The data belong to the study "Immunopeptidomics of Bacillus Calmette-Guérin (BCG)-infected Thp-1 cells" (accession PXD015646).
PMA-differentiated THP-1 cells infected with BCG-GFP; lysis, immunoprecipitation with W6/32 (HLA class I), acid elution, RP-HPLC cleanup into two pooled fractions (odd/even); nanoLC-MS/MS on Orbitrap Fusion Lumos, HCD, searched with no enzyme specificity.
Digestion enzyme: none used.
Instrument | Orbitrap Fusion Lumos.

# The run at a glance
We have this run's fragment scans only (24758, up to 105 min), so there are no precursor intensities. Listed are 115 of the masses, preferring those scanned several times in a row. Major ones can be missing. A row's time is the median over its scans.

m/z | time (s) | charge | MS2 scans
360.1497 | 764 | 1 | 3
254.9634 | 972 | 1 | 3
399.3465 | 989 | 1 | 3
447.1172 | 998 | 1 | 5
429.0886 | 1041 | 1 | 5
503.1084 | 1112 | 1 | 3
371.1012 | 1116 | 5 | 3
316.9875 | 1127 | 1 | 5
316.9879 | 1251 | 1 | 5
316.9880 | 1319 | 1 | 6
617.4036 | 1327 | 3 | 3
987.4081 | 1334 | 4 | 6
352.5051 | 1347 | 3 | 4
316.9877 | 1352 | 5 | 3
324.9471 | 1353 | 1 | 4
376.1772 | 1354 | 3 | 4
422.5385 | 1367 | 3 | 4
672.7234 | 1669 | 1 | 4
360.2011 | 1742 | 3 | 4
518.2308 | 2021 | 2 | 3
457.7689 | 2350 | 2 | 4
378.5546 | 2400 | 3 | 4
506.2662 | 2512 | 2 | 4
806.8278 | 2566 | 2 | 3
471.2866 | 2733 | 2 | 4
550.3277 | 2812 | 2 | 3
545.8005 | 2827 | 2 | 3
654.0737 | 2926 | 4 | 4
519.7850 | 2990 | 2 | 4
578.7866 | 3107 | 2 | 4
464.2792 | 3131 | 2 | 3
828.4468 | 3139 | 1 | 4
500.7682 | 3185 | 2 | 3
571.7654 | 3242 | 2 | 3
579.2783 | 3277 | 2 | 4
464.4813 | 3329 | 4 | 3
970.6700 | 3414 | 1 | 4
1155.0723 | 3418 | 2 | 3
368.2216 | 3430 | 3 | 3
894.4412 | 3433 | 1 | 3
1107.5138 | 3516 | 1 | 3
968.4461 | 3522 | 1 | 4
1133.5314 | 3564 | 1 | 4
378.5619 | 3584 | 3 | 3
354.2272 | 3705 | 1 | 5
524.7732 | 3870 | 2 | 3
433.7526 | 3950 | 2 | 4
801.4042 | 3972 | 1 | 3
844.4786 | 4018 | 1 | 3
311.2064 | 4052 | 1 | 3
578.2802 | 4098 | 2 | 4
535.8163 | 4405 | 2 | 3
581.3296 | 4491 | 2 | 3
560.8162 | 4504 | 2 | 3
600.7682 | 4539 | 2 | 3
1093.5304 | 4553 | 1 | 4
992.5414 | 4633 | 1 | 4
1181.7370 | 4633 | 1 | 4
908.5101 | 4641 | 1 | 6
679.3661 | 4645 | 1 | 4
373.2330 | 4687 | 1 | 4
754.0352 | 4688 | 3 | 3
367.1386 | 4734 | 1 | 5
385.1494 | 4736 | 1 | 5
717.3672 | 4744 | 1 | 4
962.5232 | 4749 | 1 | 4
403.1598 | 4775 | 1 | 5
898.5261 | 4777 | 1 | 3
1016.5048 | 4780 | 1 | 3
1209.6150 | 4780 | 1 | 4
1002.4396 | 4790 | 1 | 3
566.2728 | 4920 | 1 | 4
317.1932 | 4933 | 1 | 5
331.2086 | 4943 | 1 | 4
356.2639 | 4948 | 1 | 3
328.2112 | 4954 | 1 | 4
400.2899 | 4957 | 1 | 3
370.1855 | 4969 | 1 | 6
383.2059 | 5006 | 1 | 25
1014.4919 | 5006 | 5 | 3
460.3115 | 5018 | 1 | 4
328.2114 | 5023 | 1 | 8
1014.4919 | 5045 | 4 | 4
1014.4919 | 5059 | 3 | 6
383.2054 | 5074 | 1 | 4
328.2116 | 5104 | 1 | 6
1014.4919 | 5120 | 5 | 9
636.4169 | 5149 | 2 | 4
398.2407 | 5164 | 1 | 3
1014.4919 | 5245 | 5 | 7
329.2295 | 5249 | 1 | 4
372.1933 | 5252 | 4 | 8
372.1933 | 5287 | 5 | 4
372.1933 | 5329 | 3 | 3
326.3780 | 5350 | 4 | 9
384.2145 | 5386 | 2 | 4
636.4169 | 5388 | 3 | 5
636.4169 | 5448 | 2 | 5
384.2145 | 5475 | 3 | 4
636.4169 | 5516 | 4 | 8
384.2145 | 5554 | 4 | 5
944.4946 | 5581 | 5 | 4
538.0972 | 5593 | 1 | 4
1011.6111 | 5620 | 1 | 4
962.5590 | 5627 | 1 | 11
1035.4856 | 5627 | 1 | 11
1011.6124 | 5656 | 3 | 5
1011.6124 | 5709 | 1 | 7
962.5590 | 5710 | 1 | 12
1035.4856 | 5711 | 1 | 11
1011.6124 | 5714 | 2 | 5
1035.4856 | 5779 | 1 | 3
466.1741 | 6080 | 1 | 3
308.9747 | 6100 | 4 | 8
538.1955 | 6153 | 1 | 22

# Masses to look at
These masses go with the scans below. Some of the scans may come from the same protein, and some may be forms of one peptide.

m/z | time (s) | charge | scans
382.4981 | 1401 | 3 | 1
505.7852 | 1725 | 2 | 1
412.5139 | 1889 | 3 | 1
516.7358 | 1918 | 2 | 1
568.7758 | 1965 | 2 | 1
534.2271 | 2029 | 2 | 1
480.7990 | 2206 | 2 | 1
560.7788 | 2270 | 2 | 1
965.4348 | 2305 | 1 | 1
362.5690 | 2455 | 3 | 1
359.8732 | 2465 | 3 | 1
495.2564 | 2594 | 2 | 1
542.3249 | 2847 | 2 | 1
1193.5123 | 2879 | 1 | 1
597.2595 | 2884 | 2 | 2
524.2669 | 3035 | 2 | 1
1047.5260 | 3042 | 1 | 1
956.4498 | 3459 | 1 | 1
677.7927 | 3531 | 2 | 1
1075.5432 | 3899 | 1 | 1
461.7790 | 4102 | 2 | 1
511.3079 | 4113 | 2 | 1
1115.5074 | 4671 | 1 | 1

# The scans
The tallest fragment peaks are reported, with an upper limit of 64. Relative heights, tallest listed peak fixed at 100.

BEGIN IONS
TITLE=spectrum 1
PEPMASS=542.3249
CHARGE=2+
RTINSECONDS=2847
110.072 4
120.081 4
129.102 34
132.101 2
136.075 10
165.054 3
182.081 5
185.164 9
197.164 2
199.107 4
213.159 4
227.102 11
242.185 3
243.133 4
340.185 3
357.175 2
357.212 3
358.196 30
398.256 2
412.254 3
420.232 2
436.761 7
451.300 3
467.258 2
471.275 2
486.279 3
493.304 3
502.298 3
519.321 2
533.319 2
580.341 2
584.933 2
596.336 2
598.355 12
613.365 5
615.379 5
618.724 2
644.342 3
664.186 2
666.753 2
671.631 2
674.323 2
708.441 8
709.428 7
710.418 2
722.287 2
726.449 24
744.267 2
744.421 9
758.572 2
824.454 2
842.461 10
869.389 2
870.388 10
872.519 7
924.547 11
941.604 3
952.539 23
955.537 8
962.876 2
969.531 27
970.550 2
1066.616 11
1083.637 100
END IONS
Top candidate: KLDQKLPEL (99%)
Peak labels: y1 132.10 | b2 242.19 | y2-18 243.13 | b3-17 340.19 | internal-LDQ 357.18 | b3 357.21 | y3 358.20 | b7^2+ 412.25 | b4-18 467.26 | y4 471.28 | prec-18^2+ 533.32 | b5-17 596.34 | b5 613.37 | b6-18 708.44 | b6-17 709.43 | b6 726.45 | y7-18 824.45 | y7 842.46 | a8 924.55 | b8 952.54 | y8 955.54 | prec 1083.64
Probably co-isolated: VLKEIVERV, charge 2, m/z 542.84; its peaks: b2 213.16 | y4 502.30 | y5 615.38 | y6 744.42 | y7 872.52

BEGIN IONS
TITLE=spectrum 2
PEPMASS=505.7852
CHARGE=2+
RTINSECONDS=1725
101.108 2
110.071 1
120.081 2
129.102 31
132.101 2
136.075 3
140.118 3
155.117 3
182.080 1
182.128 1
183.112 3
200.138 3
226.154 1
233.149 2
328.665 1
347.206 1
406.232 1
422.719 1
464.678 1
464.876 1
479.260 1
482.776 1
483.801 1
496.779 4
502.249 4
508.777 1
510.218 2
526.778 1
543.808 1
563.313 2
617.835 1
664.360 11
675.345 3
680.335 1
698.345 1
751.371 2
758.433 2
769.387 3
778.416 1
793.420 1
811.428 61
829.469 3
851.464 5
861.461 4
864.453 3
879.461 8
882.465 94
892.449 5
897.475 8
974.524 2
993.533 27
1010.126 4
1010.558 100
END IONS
Top candidate: KAFTRSSTL (99%)
Peak labels: a1 101.11 | Imm-F 120.08 | y1 132.10 | b2-18 182.13 | b2-17 183.11 | b2 200.14 | y2 233.15 | b3 347.21 | prec-18^2+ 496.78 | y5 563.31 | y6 664.36 | b7 778.42 | y7-18 793.42 | y7 811.43 | a8 851.46 | b8-18 861.46 | y8-18 864.45 | b8 879.46 | y8 882.47 | prec 1010.56

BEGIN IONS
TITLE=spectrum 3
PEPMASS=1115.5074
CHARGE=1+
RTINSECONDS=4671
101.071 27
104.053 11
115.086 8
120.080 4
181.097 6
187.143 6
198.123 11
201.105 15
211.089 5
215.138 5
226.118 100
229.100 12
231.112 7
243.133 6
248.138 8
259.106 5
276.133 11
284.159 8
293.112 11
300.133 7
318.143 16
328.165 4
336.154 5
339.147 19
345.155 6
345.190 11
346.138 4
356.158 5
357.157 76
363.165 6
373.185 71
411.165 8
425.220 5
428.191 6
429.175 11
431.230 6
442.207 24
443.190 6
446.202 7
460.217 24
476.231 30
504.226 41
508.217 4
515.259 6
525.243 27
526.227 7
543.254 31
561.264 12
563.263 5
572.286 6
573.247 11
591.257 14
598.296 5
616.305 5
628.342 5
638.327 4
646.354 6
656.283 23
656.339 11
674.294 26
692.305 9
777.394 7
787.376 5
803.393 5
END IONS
Top candidate: MPQFSTIEY (99%)
Peak labels: Imm-Q 101.07 | Imm-M 104.05 | Imm-F 120.08 | a2 201.11 | b2 229.10 | y2-18 293.11 | internal-FST-18 318.14 | internal-FST 336.15 | internal-QFS-18 345.16 | b3 357.16 | internal-QFS 363.17 | internal-PQF 373.19 | internal-PQFS 460.22 | a4 476.23 | b4 504.23 | internal-PQFST 561.26 | a5 563.26 | b5-18 573.25 | b5 591.26 | b6-18 674.29 | b6 692.31 | b7-18 787.38

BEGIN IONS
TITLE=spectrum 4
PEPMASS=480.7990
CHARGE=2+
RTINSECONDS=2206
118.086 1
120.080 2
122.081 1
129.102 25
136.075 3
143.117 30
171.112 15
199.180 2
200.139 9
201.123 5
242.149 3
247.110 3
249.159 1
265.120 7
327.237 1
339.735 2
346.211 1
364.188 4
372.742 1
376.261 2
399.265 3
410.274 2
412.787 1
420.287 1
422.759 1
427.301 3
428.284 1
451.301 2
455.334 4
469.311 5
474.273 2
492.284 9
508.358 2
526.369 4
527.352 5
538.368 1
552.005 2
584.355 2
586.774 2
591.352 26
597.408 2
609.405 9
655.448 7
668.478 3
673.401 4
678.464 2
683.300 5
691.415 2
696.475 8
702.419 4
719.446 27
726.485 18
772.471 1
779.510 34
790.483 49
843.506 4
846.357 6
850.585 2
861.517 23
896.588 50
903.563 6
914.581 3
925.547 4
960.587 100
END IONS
Top candidate: GLAKVKVM(ox)V (99%)
Peak labels: y1 118.09 | a2 143.12 | b2 171.11 | y2-64 201.12 | b3 242.15 | y2-18 247.11 | y2 265.12 | internal-VKV 327.24 | b7-18^2+ 339.74 | y3 364.19 | internal-AKVK 427.30 | y4-64 428.28 | b5-18 451.30 | internal-KVKV 455.33 | b5 469.31 | y4-18 474.27 | y4 492.28 | y5-64 527.35 | y5 591.35 | b6 597.41 | y6-64 655.45 | a7 668.48 | b7-18 678.46 | b7 696.48 | y6-17 702.42 | y6 719.45 | y7-64 726.49 | b8-64 779.51 | y7 790.48 | b8 843.51 | y8 903.56 | prec 960.59

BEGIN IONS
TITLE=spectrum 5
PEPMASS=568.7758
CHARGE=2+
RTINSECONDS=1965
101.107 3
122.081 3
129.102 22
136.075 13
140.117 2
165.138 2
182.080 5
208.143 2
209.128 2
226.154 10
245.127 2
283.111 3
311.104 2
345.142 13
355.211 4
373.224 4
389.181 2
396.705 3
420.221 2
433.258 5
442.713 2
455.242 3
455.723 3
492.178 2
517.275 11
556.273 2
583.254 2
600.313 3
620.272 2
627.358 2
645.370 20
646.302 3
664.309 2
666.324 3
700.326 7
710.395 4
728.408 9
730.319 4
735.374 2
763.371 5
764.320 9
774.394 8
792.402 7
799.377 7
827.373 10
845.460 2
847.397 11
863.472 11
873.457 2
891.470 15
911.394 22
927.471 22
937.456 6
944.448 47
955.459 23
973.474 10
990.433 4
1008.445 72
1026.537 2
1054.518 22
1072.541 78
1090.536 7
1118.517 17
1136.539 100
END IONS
Top candidate: KPFGSKM(ox)YY (99%)
Peak labels: a1 101.11 | Imm-Y 136.08 | y1 182.08 | b2-18 208.14 | b2-17 209.13 | b2 226.15 | y2 345.14 | b3-18 355.21 | b3 373.22 | internal-PFGS 389.18 | b7^2+ 396.71 | internal-FGSK 420.22 | y3 492.18 | b5 517.28 | y4-64 556.27 | y4 620.27 | b6-18 627.36 | b6 645.37 | internal-PFGSKM(ox) 664.31 | y6-64 700.33 | b7-64 728.41 | y6 764.32 | b7-18 774.39 | b7 792.40 | y7-64 847.40 | b8-64 891.47 | y7 911.39 | a8 927.47 | b8-18 937.46 | y8-64 944.45 | b8 955.46 | y8-18 990.43 | y8 1008.45 | prec 1136.54

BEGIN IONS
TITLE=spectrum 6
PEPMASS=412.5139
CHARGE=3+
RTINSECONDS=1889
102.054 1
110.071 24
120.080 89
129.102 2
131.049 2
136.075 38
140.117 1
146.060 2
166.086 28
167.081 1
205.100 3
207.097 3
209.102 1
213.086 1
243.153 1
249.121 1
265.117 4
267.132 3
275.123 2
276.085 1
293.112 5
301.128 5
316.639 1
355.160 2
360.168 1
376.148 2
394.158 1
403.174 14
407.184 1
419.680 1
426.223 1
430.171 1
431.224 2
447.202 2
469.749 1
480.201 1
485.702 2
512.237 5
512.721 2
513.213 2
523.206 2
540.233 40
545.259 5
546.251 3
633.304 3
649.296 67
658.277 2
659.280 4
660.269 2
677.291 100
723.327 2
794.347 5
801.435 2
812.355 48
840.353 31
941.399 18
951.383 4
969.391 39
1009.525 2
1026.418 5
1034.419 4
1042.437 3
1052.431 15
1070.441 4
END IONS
Top candidate: MDRHHYETF (99%)
Peak labels: Imm-E 102.05 | Imm-H 110.07 | Imm-F 120.08 | Imm-Y 136.08 | y1 166.09 | y2-18 249.12 | internal-YE-28 265.12 | y2 267.13 | internal-HH 275.12 | internal-YE 293.11 | internal-HY 301.13 | internal-YET-18 376.15 | internal-YET 394.16 | b3 403.17 | internal-HYE 430.17 | internal-RHH 431.22 | a4 512.24 | b4-17 523.21 | b4 540.23 | internal-DRHH 546.25 | a5 649.30 | b5-18 659.28 | b5-17 660.27 | b5 677.29 | a6 812.36 | b6 840.35 | a7 941.40 | b7-18 951.38 | b7 969.39 | b8-18 1052.43 | b8 1070.44

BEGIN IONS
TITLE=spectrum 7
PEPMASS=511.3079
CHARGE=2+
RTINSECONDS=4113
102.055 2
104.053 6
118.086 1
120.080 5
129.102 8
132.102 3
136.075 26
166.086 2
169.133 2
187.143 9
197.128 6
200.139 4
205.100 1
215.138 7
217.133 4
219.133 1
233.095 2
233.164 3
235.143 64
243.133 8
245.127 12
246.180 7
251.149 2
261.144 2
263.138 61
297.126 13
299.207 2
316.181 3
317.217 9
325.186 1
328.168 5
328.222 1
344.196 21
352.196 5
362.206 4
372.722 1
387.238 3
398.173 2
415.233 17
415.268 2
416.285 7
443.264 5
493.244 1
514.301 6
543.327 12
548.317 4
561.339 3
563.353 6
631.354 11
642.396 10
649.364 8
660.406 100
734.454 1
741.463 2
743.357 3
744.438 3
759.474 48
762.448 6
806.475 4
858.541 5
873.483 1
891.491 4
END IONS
Top candidate: YVVPFVAKV (99%)
Peak labels: y1 118.09 | Imm-F 120.08 | Imm-Y 136.08 | internal-VP-28 169.13 | internal-VP 197.13 | internal-AK 200.14 | a2 235.14 | b2-18 245.13 | y2 246.18 | b2 263.14 | y3-18 299.21 | y3 317.22 | b3-18 344.20 | b3 362.21 | internal-PFVA 415.23 | y4 416.29 | internal-VVPF 443.26 | internal-PFVAK 543.33 | y5 563.35 | y6 660.41 | y7 759.47 | y8 858.54

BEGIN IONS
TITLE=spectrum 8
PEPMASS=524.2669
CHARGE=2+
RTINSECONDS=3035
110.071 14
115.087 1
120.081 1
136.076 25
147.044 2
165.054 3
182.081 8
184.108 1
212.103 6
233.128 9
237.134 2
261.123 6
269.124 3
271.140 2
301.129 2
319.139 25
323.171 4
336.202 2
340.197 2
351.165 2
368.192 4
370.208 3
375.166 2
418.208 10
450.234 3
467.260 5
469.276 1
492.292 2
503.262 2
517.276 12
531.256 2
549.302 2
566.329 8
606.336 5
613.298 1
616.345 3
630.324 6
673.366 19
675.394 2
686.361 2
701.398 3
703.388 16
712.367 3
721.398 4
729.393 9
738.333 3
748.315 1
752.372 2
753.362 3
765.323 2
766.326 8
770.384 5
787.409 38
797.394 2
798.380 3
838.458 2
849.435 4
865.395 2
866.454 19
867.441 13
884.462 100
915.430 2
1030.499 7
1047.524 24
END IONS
Top candidate: YPNGVVVHY (99%)
Peak labels: Imm-H 110.07 | Imm-Y 136.08 | y1 182.08 | internal-PN-28 184.11 | internal-PN 212.10 | a2 233.13 | internal-VH 237.13 | b2 261.12 | internal-PNG 269.12 | internal-NGV 271.14 | y2-18 301.13 | y2 319.14 | internal-VVH 336.20 | internal-PNGV 368.19 | internal-NGVV 370.21 | b3 375.17 | y3 418.21 | internal-PNGVV 467.26 | a5 503.26 | y4 517.28 | b5 531.26 | internal-PNGVVV 566.33 | b6-17 613.30 | y5 616.35 | b6 630.32 | y6 673.37 | a7 701.40 | b7-17 712.37 | b7 729.39 | y7-17 770.38 | y7 787.41 | a8 838.46 | b8 866.45 | y8-17 867.44 | y8 884.46 | prec 1047.52

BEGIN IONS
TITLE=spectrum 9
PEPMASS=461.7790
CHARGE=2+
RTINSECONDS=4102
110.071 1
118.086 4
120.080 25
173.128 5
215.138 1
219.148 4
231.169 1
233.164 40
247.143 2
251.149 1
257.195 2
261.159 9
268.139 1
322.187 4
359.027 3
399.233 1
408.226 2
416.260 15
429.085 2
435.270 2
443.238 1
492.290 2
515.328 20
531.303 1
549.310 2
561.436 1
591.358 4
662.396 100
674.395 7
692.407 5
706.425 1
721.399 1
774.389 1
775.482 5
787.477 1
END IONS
Top candidate: FIFVGRAL (98%)
Peak labels: Imm-F 120.08 | internal-FV-28 219.15 | a2 233.16 | internal-FV 247.14 | b2 261.16 | y4-17 399.23 | b3 408.23 | y4 416.26 | y5 515.33 | y6 662.40 | y7 775.48

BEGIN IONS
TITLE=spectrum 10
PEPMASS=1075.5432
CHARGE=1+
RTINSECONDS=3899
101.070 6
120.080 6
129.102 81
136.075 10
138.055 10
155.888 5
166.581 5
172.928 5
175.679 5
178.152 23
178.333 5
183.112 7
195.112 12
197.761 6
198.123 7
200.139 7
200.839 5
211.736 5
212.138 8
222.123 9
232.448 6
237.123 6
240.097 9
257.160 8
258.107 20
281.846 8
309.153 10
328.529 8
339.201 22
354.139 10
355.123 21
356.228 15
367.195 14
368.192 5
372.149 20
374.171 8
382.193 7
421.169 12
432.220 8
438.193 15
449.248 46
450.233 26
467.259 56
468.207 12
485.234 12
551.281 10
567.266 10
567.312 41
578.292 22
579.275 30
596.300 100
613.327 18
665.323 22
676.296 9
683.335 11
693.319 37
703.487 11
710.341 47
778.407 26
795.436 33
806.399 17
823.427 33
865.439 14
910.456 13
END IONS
Top candidate: (pyro)-QVKQENISF (99%)
Peak labels: Imm-Q 101.07 | Imm-F 120.08 | a2 183.11 | internal-QE-18 240.10 | internal-KQ 257.16 | internal-QE 258.11 | b3 339.20 | internal-QEN-18 354.14 | internal-VKQ 356.23 | internal-QEN 372.15 | b4-18 449.25 | b4-17 450.23 | b4 467.26 | internal-QENI 485.23 | b5-18 578.29 | b5-17 579.28 | b5 596.30 | b6-17 693.32 | b6 710.34 | a7 795.44 | b7-17 806.40 | b7 823.43 | y7 865.44 | b8 910.46

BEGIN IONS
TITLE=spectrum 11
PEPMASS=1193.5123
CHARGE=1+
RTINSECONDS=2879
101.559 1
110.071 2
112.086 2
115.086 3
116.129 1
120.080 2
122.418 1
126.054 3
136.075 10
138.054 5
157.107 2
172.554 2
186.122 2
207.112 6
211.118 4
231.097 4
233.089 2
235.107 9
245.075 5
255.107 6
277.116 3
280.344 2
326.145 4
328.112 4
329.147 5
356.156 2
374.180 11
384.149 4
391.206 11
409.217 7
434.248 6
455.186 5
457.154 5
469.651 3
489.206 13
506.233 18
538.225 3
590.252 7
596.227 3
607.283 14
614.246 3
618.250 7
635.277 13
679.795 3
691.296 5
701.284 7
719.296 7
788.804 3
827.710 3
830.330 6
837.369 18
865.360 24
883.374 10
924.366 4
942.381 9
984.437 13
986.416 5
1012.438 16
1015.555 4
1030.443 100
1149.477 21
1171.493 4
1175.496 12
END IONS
Top candidate: YARDETEFY (99%)
Peak labels: Imm-R-17 112.09 | Imm-F 120.08 | Imm-Y 136.08 | a2 207.11 | internal-ET 231.10 | b2 235.11 | internal-DE 245.08 | internal-EF 277.12 | y2 329.15 | b3 391.21 | b4-17 489.21 | b4 506.23 | a5 607.28 | b5-17 618.25 | b5 635.28 | b6-17 719.30 | a7 837.37 | b7 865.36 | y7-17 942.38 | a8 984.44 | b8 1012.44 | y8 1030.44 | prec-18 1175.50

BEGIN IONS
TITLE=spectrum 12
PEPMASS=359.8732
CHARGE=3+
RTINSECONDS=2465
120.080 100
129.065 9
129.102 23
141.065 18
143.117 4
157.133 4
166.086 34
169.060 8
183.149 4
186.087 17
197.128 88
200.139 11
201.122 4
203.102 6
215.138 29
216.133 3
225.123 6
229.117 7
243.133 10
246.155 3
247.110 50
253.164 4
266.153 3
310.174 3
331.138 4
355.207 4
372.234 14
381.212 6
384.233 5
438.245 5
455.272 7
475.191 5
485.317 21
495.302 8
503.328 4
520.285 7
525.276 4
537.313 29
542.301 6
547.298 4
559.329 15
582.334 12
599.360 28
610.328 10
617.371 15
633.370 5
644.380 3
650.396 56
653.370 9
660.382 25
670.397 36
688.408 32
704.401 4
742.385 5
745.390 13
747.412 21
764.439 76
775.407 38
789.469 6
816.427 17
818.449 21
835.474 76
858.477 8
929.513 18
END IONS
Top candidate: ELANIRSKF (99%)
Peak labels: Imm-F 120.08 | y1 166.09 | internal-AN 186.09 | a2 215.14 | internal-SK 216.13 | b2-18 225.12 | b2 243.13 | internal-RSK 372.23 | y3 381.21 | internal-NIR 384.23 | internal-ANIR 455.27 | internal-IRSK 485.32 | y4-17 520.29 | y4 537.31 | y5-17 633.37 | y5 650.40 | y6-17 747.41 | y6 764.44 | y7-17 818.45 | y7 835.47

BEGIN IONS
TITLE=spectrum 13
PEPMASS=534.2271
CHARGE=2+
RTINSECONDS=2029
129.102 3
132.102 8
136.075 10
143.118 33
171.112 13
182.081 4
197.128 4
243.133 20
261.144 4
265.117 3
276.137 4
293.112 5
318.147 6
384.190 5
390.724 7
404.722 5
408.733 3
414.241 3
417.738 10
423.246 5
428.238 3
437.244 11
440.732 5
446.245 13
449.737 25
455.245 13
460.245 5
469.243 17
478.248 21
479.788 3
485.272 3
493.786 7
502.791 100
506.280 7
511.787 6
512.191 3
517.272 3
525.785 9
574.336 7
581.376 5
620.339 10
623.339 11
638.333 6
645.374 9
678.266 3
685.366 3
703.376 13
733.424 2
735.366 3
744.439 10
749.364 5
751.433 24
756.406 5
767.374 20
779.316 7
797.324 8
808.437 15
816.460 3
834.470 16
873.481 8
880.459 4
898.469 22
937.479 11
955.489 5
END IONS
Top candidate: HDMQTTTAY (85%)
Peak labels: Imm-Y 136.08 | y1 182.08 | b4 512.19 | b7-18 797.32
Probably co-isolated: GLM(ox)KKAYEL, charge 2, m/z 534.79; its peaks: y1 132.10 | b2 171.11 | y2 261.14 | b3 318.15 | b4 446.25 | b5 574.34 | y5 623.34 | b6 645.37 | y6 751.43 | b7 808.44 | y7 898.47 | b8 937.48

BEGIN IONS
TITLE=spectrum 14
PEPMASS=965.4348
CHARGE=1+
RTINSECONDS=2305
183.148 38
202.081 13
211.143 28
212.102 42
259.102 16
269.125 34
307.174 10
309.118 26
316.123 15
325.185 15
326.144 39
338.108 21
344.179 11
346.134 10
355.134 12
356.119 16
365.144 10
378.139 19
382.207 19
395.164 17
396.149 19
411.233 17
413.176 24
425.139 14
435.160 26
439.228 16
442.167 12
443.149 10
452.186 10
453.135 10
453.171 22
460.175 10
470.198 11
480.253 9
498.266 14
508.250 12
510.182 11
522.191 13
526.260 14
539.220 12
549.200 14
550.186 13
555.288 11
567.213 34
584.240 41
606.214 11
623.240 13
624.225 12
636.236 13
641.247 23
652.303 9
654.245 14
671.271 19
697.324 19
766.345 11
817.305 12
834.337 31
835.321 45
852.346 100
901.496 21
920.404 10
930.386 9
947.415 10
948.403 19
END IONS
Top candidate: LPNGGSGNSY (99%)
Peak labels: a2 183.15 | internal-NS 202.08 | b2 211.14 | internal-PN 212.10 | internal-SGN 259.10 | internal-PNG 269.13 | internal-NGGS 316.12 | b3 325.19 | internal-PNGG 326.14 | internal-SGNS 346.13 | y3-18 365.14 | b4 382.21 | a5 411.23 | internal-PNGGS 413.18 | b5 439.23 | internal-PNGGSG 470.20 | a6 498.27 | b6-18 508.25 | y5-17 510.18 | b6 526.26 | y7-18 623.24 | y7-17 624.23 | y7 641.25 | b8 697.32 | b9-18 766.35 | y9-18 834.34 | y9-17 835.32 | y9 852.35 | prec-18 947.42 | prec-17 948.40

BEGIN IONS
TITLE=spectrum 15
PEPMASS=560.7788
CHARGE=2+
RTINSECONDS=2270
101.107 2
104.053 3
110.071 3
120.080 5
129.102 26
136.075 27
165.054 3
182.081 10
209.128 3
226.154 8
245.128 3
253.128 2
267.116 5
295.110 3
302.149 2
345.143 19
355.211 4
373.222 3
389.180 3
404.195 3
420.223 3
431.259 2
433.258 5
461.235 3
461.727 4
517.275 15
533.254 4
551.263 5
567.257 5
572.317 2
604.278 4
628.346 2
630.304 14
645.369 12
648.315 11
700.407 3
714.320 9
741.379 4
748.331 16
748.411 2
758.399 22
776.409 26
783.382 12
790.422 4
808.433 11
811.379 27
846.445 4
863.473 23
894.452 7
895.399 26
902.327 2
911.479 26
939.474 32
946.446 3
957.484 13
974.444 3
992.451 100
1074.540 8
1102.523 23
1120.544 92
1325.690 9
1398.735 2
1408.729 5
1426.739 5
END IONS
Compared with scan 5, this peptide measures about 15.99 Da lighter. Recurring here: that scan's b2, b3, b5, b6, y1 and y2. Moved by the same mass: scan 5's b7 to 776.41, b8 to 939.47, y4 to 604.28, y6 to 748.33, y7 to 895.40.
Top candidate: KPFGSKMYY (99%)
Peak labels: a1 101.11 | Imm-M 104.05 | Imm-F 120.08 | Imm-Y 136.08 | y1 182.08 | b2-17 209.13 | b2 226.15 | internal-PF 245.13 | internal-MY-28 267.12 | internal-MY 295.11 | internal-PFG 302.15 | y2 345.14 | b3-18 355.21 | b3 373.22 | internal-PFGS 389.18 | internal-GSKM 404.20 | internal-FGSK 420.22 | b8-18^2+ 461.24 | b8-17^2+ 461.73 | b5 517.28 | y4 604.28 | b6-17 628.35 | b6 645.37 | internal-PFGSKM 648.32 | y6 748.33 | a7 748.41 | b7-18 758.40 | b7 776.41 | y7 895.40 | a8 911.48 | b8 939.47 | y8-18 974.44 | y8 992.45 | prec 1120.54

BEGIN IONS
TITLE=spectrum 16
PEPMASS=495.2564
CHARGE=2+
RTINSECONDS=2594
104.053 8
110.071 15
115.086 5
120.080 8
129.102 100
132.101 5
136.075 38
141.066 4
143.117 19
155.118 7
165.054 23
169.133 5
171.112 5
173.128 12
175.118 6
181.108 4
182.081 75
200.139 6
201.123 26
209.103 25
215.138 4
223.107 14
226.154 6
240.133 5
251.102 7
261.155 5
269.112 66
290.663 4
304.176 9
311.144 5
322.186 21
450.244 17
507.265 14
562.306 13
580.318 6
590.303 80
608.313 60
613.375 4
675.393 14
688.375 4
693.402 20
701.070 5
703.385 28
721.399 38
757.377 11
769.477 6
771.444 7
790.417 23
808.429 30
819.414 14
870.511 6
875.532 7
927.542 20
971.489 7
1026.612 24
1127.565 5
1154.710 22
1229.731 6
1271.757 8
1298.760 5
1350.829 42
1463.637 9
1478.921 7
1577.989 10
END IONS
Top candidate: HAIQGTLSY (99%)
Peak labels: Imm-H 110.07 | Imm-Y 136.08 | internal-LS-28 173.13 | a2 181.11 | y1 182.08 | internal-LS 201.12 | b2 209.10 | internal-TL 215.14 | y2-18 251.10 | y2 269.11 | b3-18 304.18 | b3 322.19 | b4 450.24 | b5 507.27 | a6 580.32 | b6-18 590.30 | b6 608.31 | a7 693.40 | b7-18 703.39 | b7 721.40 | b8-18 790.42 | b8 808.43

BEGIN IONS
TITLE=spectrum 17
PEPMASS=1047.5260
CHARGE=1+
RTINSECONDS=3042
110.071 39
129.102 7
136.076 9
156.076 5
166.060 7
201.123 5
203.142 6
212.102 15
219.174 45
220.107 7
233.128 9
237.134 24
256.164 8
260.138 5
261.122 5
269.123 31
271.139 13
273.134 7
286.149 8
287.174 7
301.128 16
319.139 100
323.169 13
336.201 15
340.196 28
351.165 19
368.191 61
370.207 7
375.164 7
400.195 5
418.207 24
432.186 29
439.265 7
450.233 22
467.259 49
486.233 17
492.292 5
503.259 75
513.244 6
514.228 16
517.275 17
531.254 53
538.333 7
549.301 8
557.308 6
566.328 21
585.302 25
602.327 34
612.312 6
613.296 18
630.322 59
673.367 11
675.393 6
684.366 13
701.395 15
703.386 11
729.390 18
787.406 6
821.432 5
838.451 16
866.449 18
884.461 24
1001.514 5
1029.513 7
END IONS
The same neutral mass as scan 8, in a different charge state and at about the same time. Recurring here: that scan's b7, b8, y2, y3, y4, y6, y7 and y8.
Top candidate: YPNGVVVHY (99%)
Peak labels: Imm-H 110.07 | Imm-Y 136.08 | internal-PN 212.10 | a2 233.13 | internal-VH 237.13 | internal-GVV 256.16 | b2 261.12 | internal-PNG 269.12 | internal-NGV 271.14 | y2-18 301.13 | y2 319.14 | internal-VVH 336.20 | internal-PNGV 368.19 | internal-NGVV 370.21 | b3 375.16 | y3-18 400.20 | y3 418.21 | b4 432.19 | internal-PNGVV 467.26 | a5 503.26 | b5-18 513.24 | b5-17 514.23 | y4 517.28 | b5 531.25 | internal-PNGVVV 566.33 | a6 602.33 | b6-18 612.31 | b6-17 613.30 | b6 630.32 | y6 673.37 | a7 701.40 | b7 729.39 | y7 787.41 | a8 838.45 | b8 866.45 | y8 884.46 | prec-18 1029.51

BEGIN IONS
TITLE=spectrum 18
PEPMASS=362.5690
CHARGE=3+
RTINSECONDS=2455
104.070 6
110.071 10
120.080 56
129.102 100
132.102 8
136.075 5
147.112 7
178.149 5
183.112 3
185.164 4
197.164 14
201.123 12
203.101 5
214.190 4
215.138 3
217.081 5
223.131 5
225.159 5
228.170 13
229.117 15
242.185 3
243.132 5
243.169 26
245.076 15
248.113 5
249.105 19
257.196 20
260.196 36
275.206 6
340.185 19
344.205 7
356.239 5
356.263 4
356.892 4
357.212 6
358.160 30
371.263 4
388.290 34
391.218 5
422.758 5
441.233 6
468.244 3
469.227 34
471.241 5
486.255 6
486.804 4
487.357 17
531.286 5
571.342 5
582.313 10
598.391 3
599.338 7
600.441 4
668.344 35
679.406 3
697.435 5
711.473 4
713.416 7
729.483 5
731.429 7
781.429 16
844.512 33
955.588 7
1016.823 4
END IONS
Top candidate: KLDELVKKI (99%)
Peak labels: y1 132.10 | a2 214.19 | b2-17 225.16 | b2 242.19 | y2-17 243.17 | y2 260.20 | b3-17 340.19 | y6-18^2+ 356.24 | internal-VKK 356.26 | prec-17^3+ 356.89 | b3 357.21 | internal-LDE 358.16 | y3-17 371.26 | y3 388.29 | y7^2+ 422.76 | b4-18 468.24 | b4-17 469.23 | internal-LDEL 471.24 | b4 486.26 | y4 487.36 | a5 571.34 | b5-17 582.31 | b5 599.34 | y5 600.44 | y6-18 711.47 | y6 729.48 | y7 844.51

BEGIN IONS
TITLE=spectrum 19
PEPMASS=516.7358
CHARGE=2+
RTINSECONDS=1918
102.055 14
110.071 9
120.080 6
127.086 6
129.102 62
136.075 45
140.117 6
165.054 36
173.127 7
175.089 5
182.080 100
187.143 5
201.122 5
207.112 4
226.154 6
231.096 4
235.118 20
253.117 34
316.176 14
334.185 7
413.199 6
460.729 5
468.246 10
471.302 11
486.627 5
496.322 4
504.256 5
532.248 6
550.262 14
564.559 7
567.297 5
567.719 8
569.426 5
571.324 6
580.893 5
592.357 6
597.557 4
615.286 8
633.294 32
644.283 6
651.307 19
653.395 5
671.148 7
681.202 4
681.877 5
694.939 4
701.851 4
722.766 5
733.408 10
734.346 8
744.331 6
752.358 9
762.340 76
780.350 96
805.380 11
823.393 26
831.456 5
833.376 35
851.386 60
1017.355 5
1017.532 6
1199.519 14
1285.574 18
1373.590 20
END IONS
Top candidate: HPVSETEAY (99%)
Peak labels: Imm-E 102.06 | Imm-H 110.07 | Imm-Y 136.08 | y1 182.08 | internal-ET 231.10 | b2 235.12 | y2 253.12 | b3-18 316.18 | b3 334.19 | internal-PVSE 413.20 | b5-18 532.25 | b5 550.26 | b6-18 633.29 | b6 651.31 | a7 752.36 | b7-18 762.34 | b7 780.35 | a8 823.39 | b8-18 833.38 | b8 851.39

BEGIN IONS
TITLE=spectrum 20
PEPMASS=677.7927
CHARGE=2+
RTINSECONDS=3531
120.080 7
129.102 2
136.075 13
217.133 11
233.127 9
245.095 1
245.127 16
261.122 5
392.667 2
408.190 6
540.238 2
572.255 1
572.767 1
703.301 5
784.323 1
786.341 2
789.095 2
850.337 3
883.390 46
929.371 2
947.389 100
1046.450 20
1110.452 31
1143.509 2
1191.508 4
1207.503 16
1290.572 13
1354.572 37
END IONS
Top candidate: FPYPM(ox)YSRDY (99%)
Peak labels: Imm-F 120.08 | Imm-Y 136.08 | a2 217.13 | internal-PY-28 233.13 | internal-PM(ox) 245.10 | b2 245.13 | internal-PY 261.12 | b3 408.19 | y4 540.24 | y5 703.30 | y6-64 786.34 | y6 850.34 | y7-64 883.39 | y7-18 929.37 | y7 947.39 | y8-64 1046.45 | y8 1110.45 | y9-64 1143.51 | y9 1207.50 | prec 1354.57

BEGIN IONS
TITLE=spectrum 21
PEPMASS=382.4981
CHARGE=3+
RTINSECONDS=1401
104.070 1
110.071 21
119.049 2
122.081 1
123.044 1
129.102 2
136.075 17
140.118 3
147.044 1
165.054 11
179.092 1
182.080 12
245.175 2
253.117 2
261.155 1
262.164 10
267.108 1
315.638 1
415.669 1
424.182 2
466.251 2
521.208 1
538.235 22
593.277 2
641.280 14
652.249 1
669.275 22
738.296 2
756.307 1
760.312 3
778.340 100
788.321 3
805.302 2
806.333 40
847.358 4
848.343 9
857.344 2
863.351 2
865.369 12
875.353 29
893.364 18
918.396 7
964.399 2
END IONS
Top candidate: HERDMHSAY (99%)
Peak labels: Imm-H 110.07 | Imm-Y 136.08 | y1 182.08 | y2 253.12 | b2 267.11 | b4-17 521.21 | b4 538.24 | a5 641.28 | b5-17 652.25 | b5 669.28 | a6 778.34 | b6-18 788.32 | b6 806.33 | a7 865.37 | b7-18 875.35 | b7 893.36 | b8 964.40

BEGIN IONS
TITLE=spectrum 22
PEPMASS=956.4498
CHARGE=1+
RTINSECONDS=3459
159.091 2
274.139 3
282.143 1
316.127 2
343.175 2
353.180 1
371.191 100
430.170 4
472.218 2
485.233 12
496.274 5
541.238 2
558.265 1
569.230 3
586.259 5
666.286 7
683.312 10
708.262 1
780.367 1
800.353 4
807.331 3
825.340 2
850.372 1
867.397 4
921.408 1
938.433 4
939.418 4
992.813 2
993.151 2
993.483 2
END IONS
Top candidate: GVWENPPSA (99%)
Peak labels: Imm-W 159.09 | y3 274.14 | internal-PPS 282.14 | internal-WE 316.13 | b3 343.18 | y4-18 353.18 | y4 371.19 | internal-WEN 430.17 | b4 472.22 | y5 485.23 | a5 558.27 | b5-17 569.23 | b5 586.26 | b6-17 666.29 | b6 683.31 | b7 780.37 | y7 800.35 | b8-17 850.37 | b8 867.40 | prec-18 938.43 | prec-17 939.42

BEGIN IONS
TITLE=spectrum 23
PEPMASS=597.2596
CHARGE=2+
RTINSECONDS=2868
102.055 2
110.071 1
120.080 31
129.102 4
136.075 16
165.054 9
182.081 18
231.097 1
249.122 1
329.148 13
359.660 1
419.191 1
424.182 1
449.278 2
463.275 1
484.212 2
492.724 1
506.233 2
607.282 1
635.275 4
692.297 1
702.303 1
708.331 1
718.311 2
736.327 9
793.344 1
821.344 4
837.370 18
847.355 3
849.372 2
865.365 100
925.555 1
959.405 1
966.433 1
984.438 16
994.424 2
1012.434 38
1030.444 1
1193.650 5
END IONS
The same neutral mass as scan 11, in a different charge state and at about the same time. Shared peaks include that scan's b4, b5, b7, b8, y2 and y8.
Top candidate: YARDETEFY (99%)
Peak labels: Imm-E 102.06 | Imm-F 120.08 | Imm-Y 136.08 | y1 182.08 | internal-ET 231.10 | y2 329.15 | b6-18^2+ 359.66 | b7-18^2+ 424.18 | b4 506.23 | a5 607.28 | b5 635.28 | a6 708.33 | b6-18 718.31 | b6 736.33 | a7 837.37 | b7-18 847.36 | b7 865.37 | y7 959.41 | a8 984.44 | b8-18 994.42 | b8 1012.43 | y8 1030.44

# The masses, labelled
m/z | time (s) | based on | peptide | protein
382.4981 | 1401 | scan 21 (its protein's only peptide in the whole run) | HERDMHSAY | SNRNP70 (rests on one peptide)
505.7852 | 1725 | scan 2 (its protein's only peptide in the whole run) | KAFTRSSTL | ZKSCAN1 (or a close relative) (rests on one peptide)
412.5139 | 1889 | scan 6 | MDRHHYETF | FAM20C
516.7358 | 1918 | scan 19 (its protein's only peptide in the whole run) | HPVSETEAY | ATP11C (rests on one peptide)
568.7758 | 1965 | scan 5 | KPFGSKM(ox)YY | CNOT1
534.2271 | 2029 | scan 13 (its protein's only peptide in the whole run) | HDMQTTTAY | TPD52L1 (rests on one peptide)
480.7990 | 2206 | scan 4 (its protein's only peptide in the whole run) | GLAKVKVM(ox)V | RALGAPB (rests on one peptide)
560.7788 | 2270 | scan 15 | KPFGSKMYY | CNOT1
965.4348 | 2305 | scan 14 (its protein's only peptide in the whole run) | LPNGGSGNSY | CD72 (rests on one peptide)
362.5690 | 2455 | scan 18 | KLDELVKKI | SH3BP5
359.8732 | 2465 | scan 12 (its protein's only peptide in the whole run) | ELANIRSKF | AP2A1 (or a close relative) (rests on one peptide)
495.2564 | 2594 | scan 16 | HAIQGTLSY | NOTCH2
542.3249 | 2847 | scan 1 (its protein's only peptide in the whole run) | KLDQKLPEL | ACCS (rests on one peptide)
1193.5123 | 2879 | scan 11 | YARDETEFY | RPL35A
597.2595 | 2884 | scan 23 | YARDETEFY | RPL35A
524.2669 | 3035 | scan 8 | YPNGVVVHY | VPS39
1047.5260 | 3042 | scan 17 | YPNGVVVHY | VPS39
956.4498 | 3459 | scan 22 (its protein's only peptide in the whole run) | GVWENPPSA | GPBP1L1 (rests on one peptide)
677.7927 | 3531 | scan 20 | FPYPM(ox)YSRDY | STARD7
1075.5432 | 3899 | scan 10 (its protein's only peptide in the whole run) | (pyro)-QVKQENISF | RREB1 (rests on one peptide)
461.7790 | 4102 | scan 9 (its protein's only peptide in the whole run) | FIFVGRAL | MFSD4B (rests on one peptide)
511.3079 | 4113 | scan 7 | YVVPFVAKV | CNOT1
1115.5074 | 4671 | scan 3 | MPQFSTIEY | SEC23B

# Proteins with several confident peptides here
- Scans 5, 7 and 15: 2 peptides of CCR4-NOT transcription complex subunit 1 (CNOT1, A5YKK6, Homo sapiens). These scans cover residues 944-952 and 1234-1242 of its 2376 residues.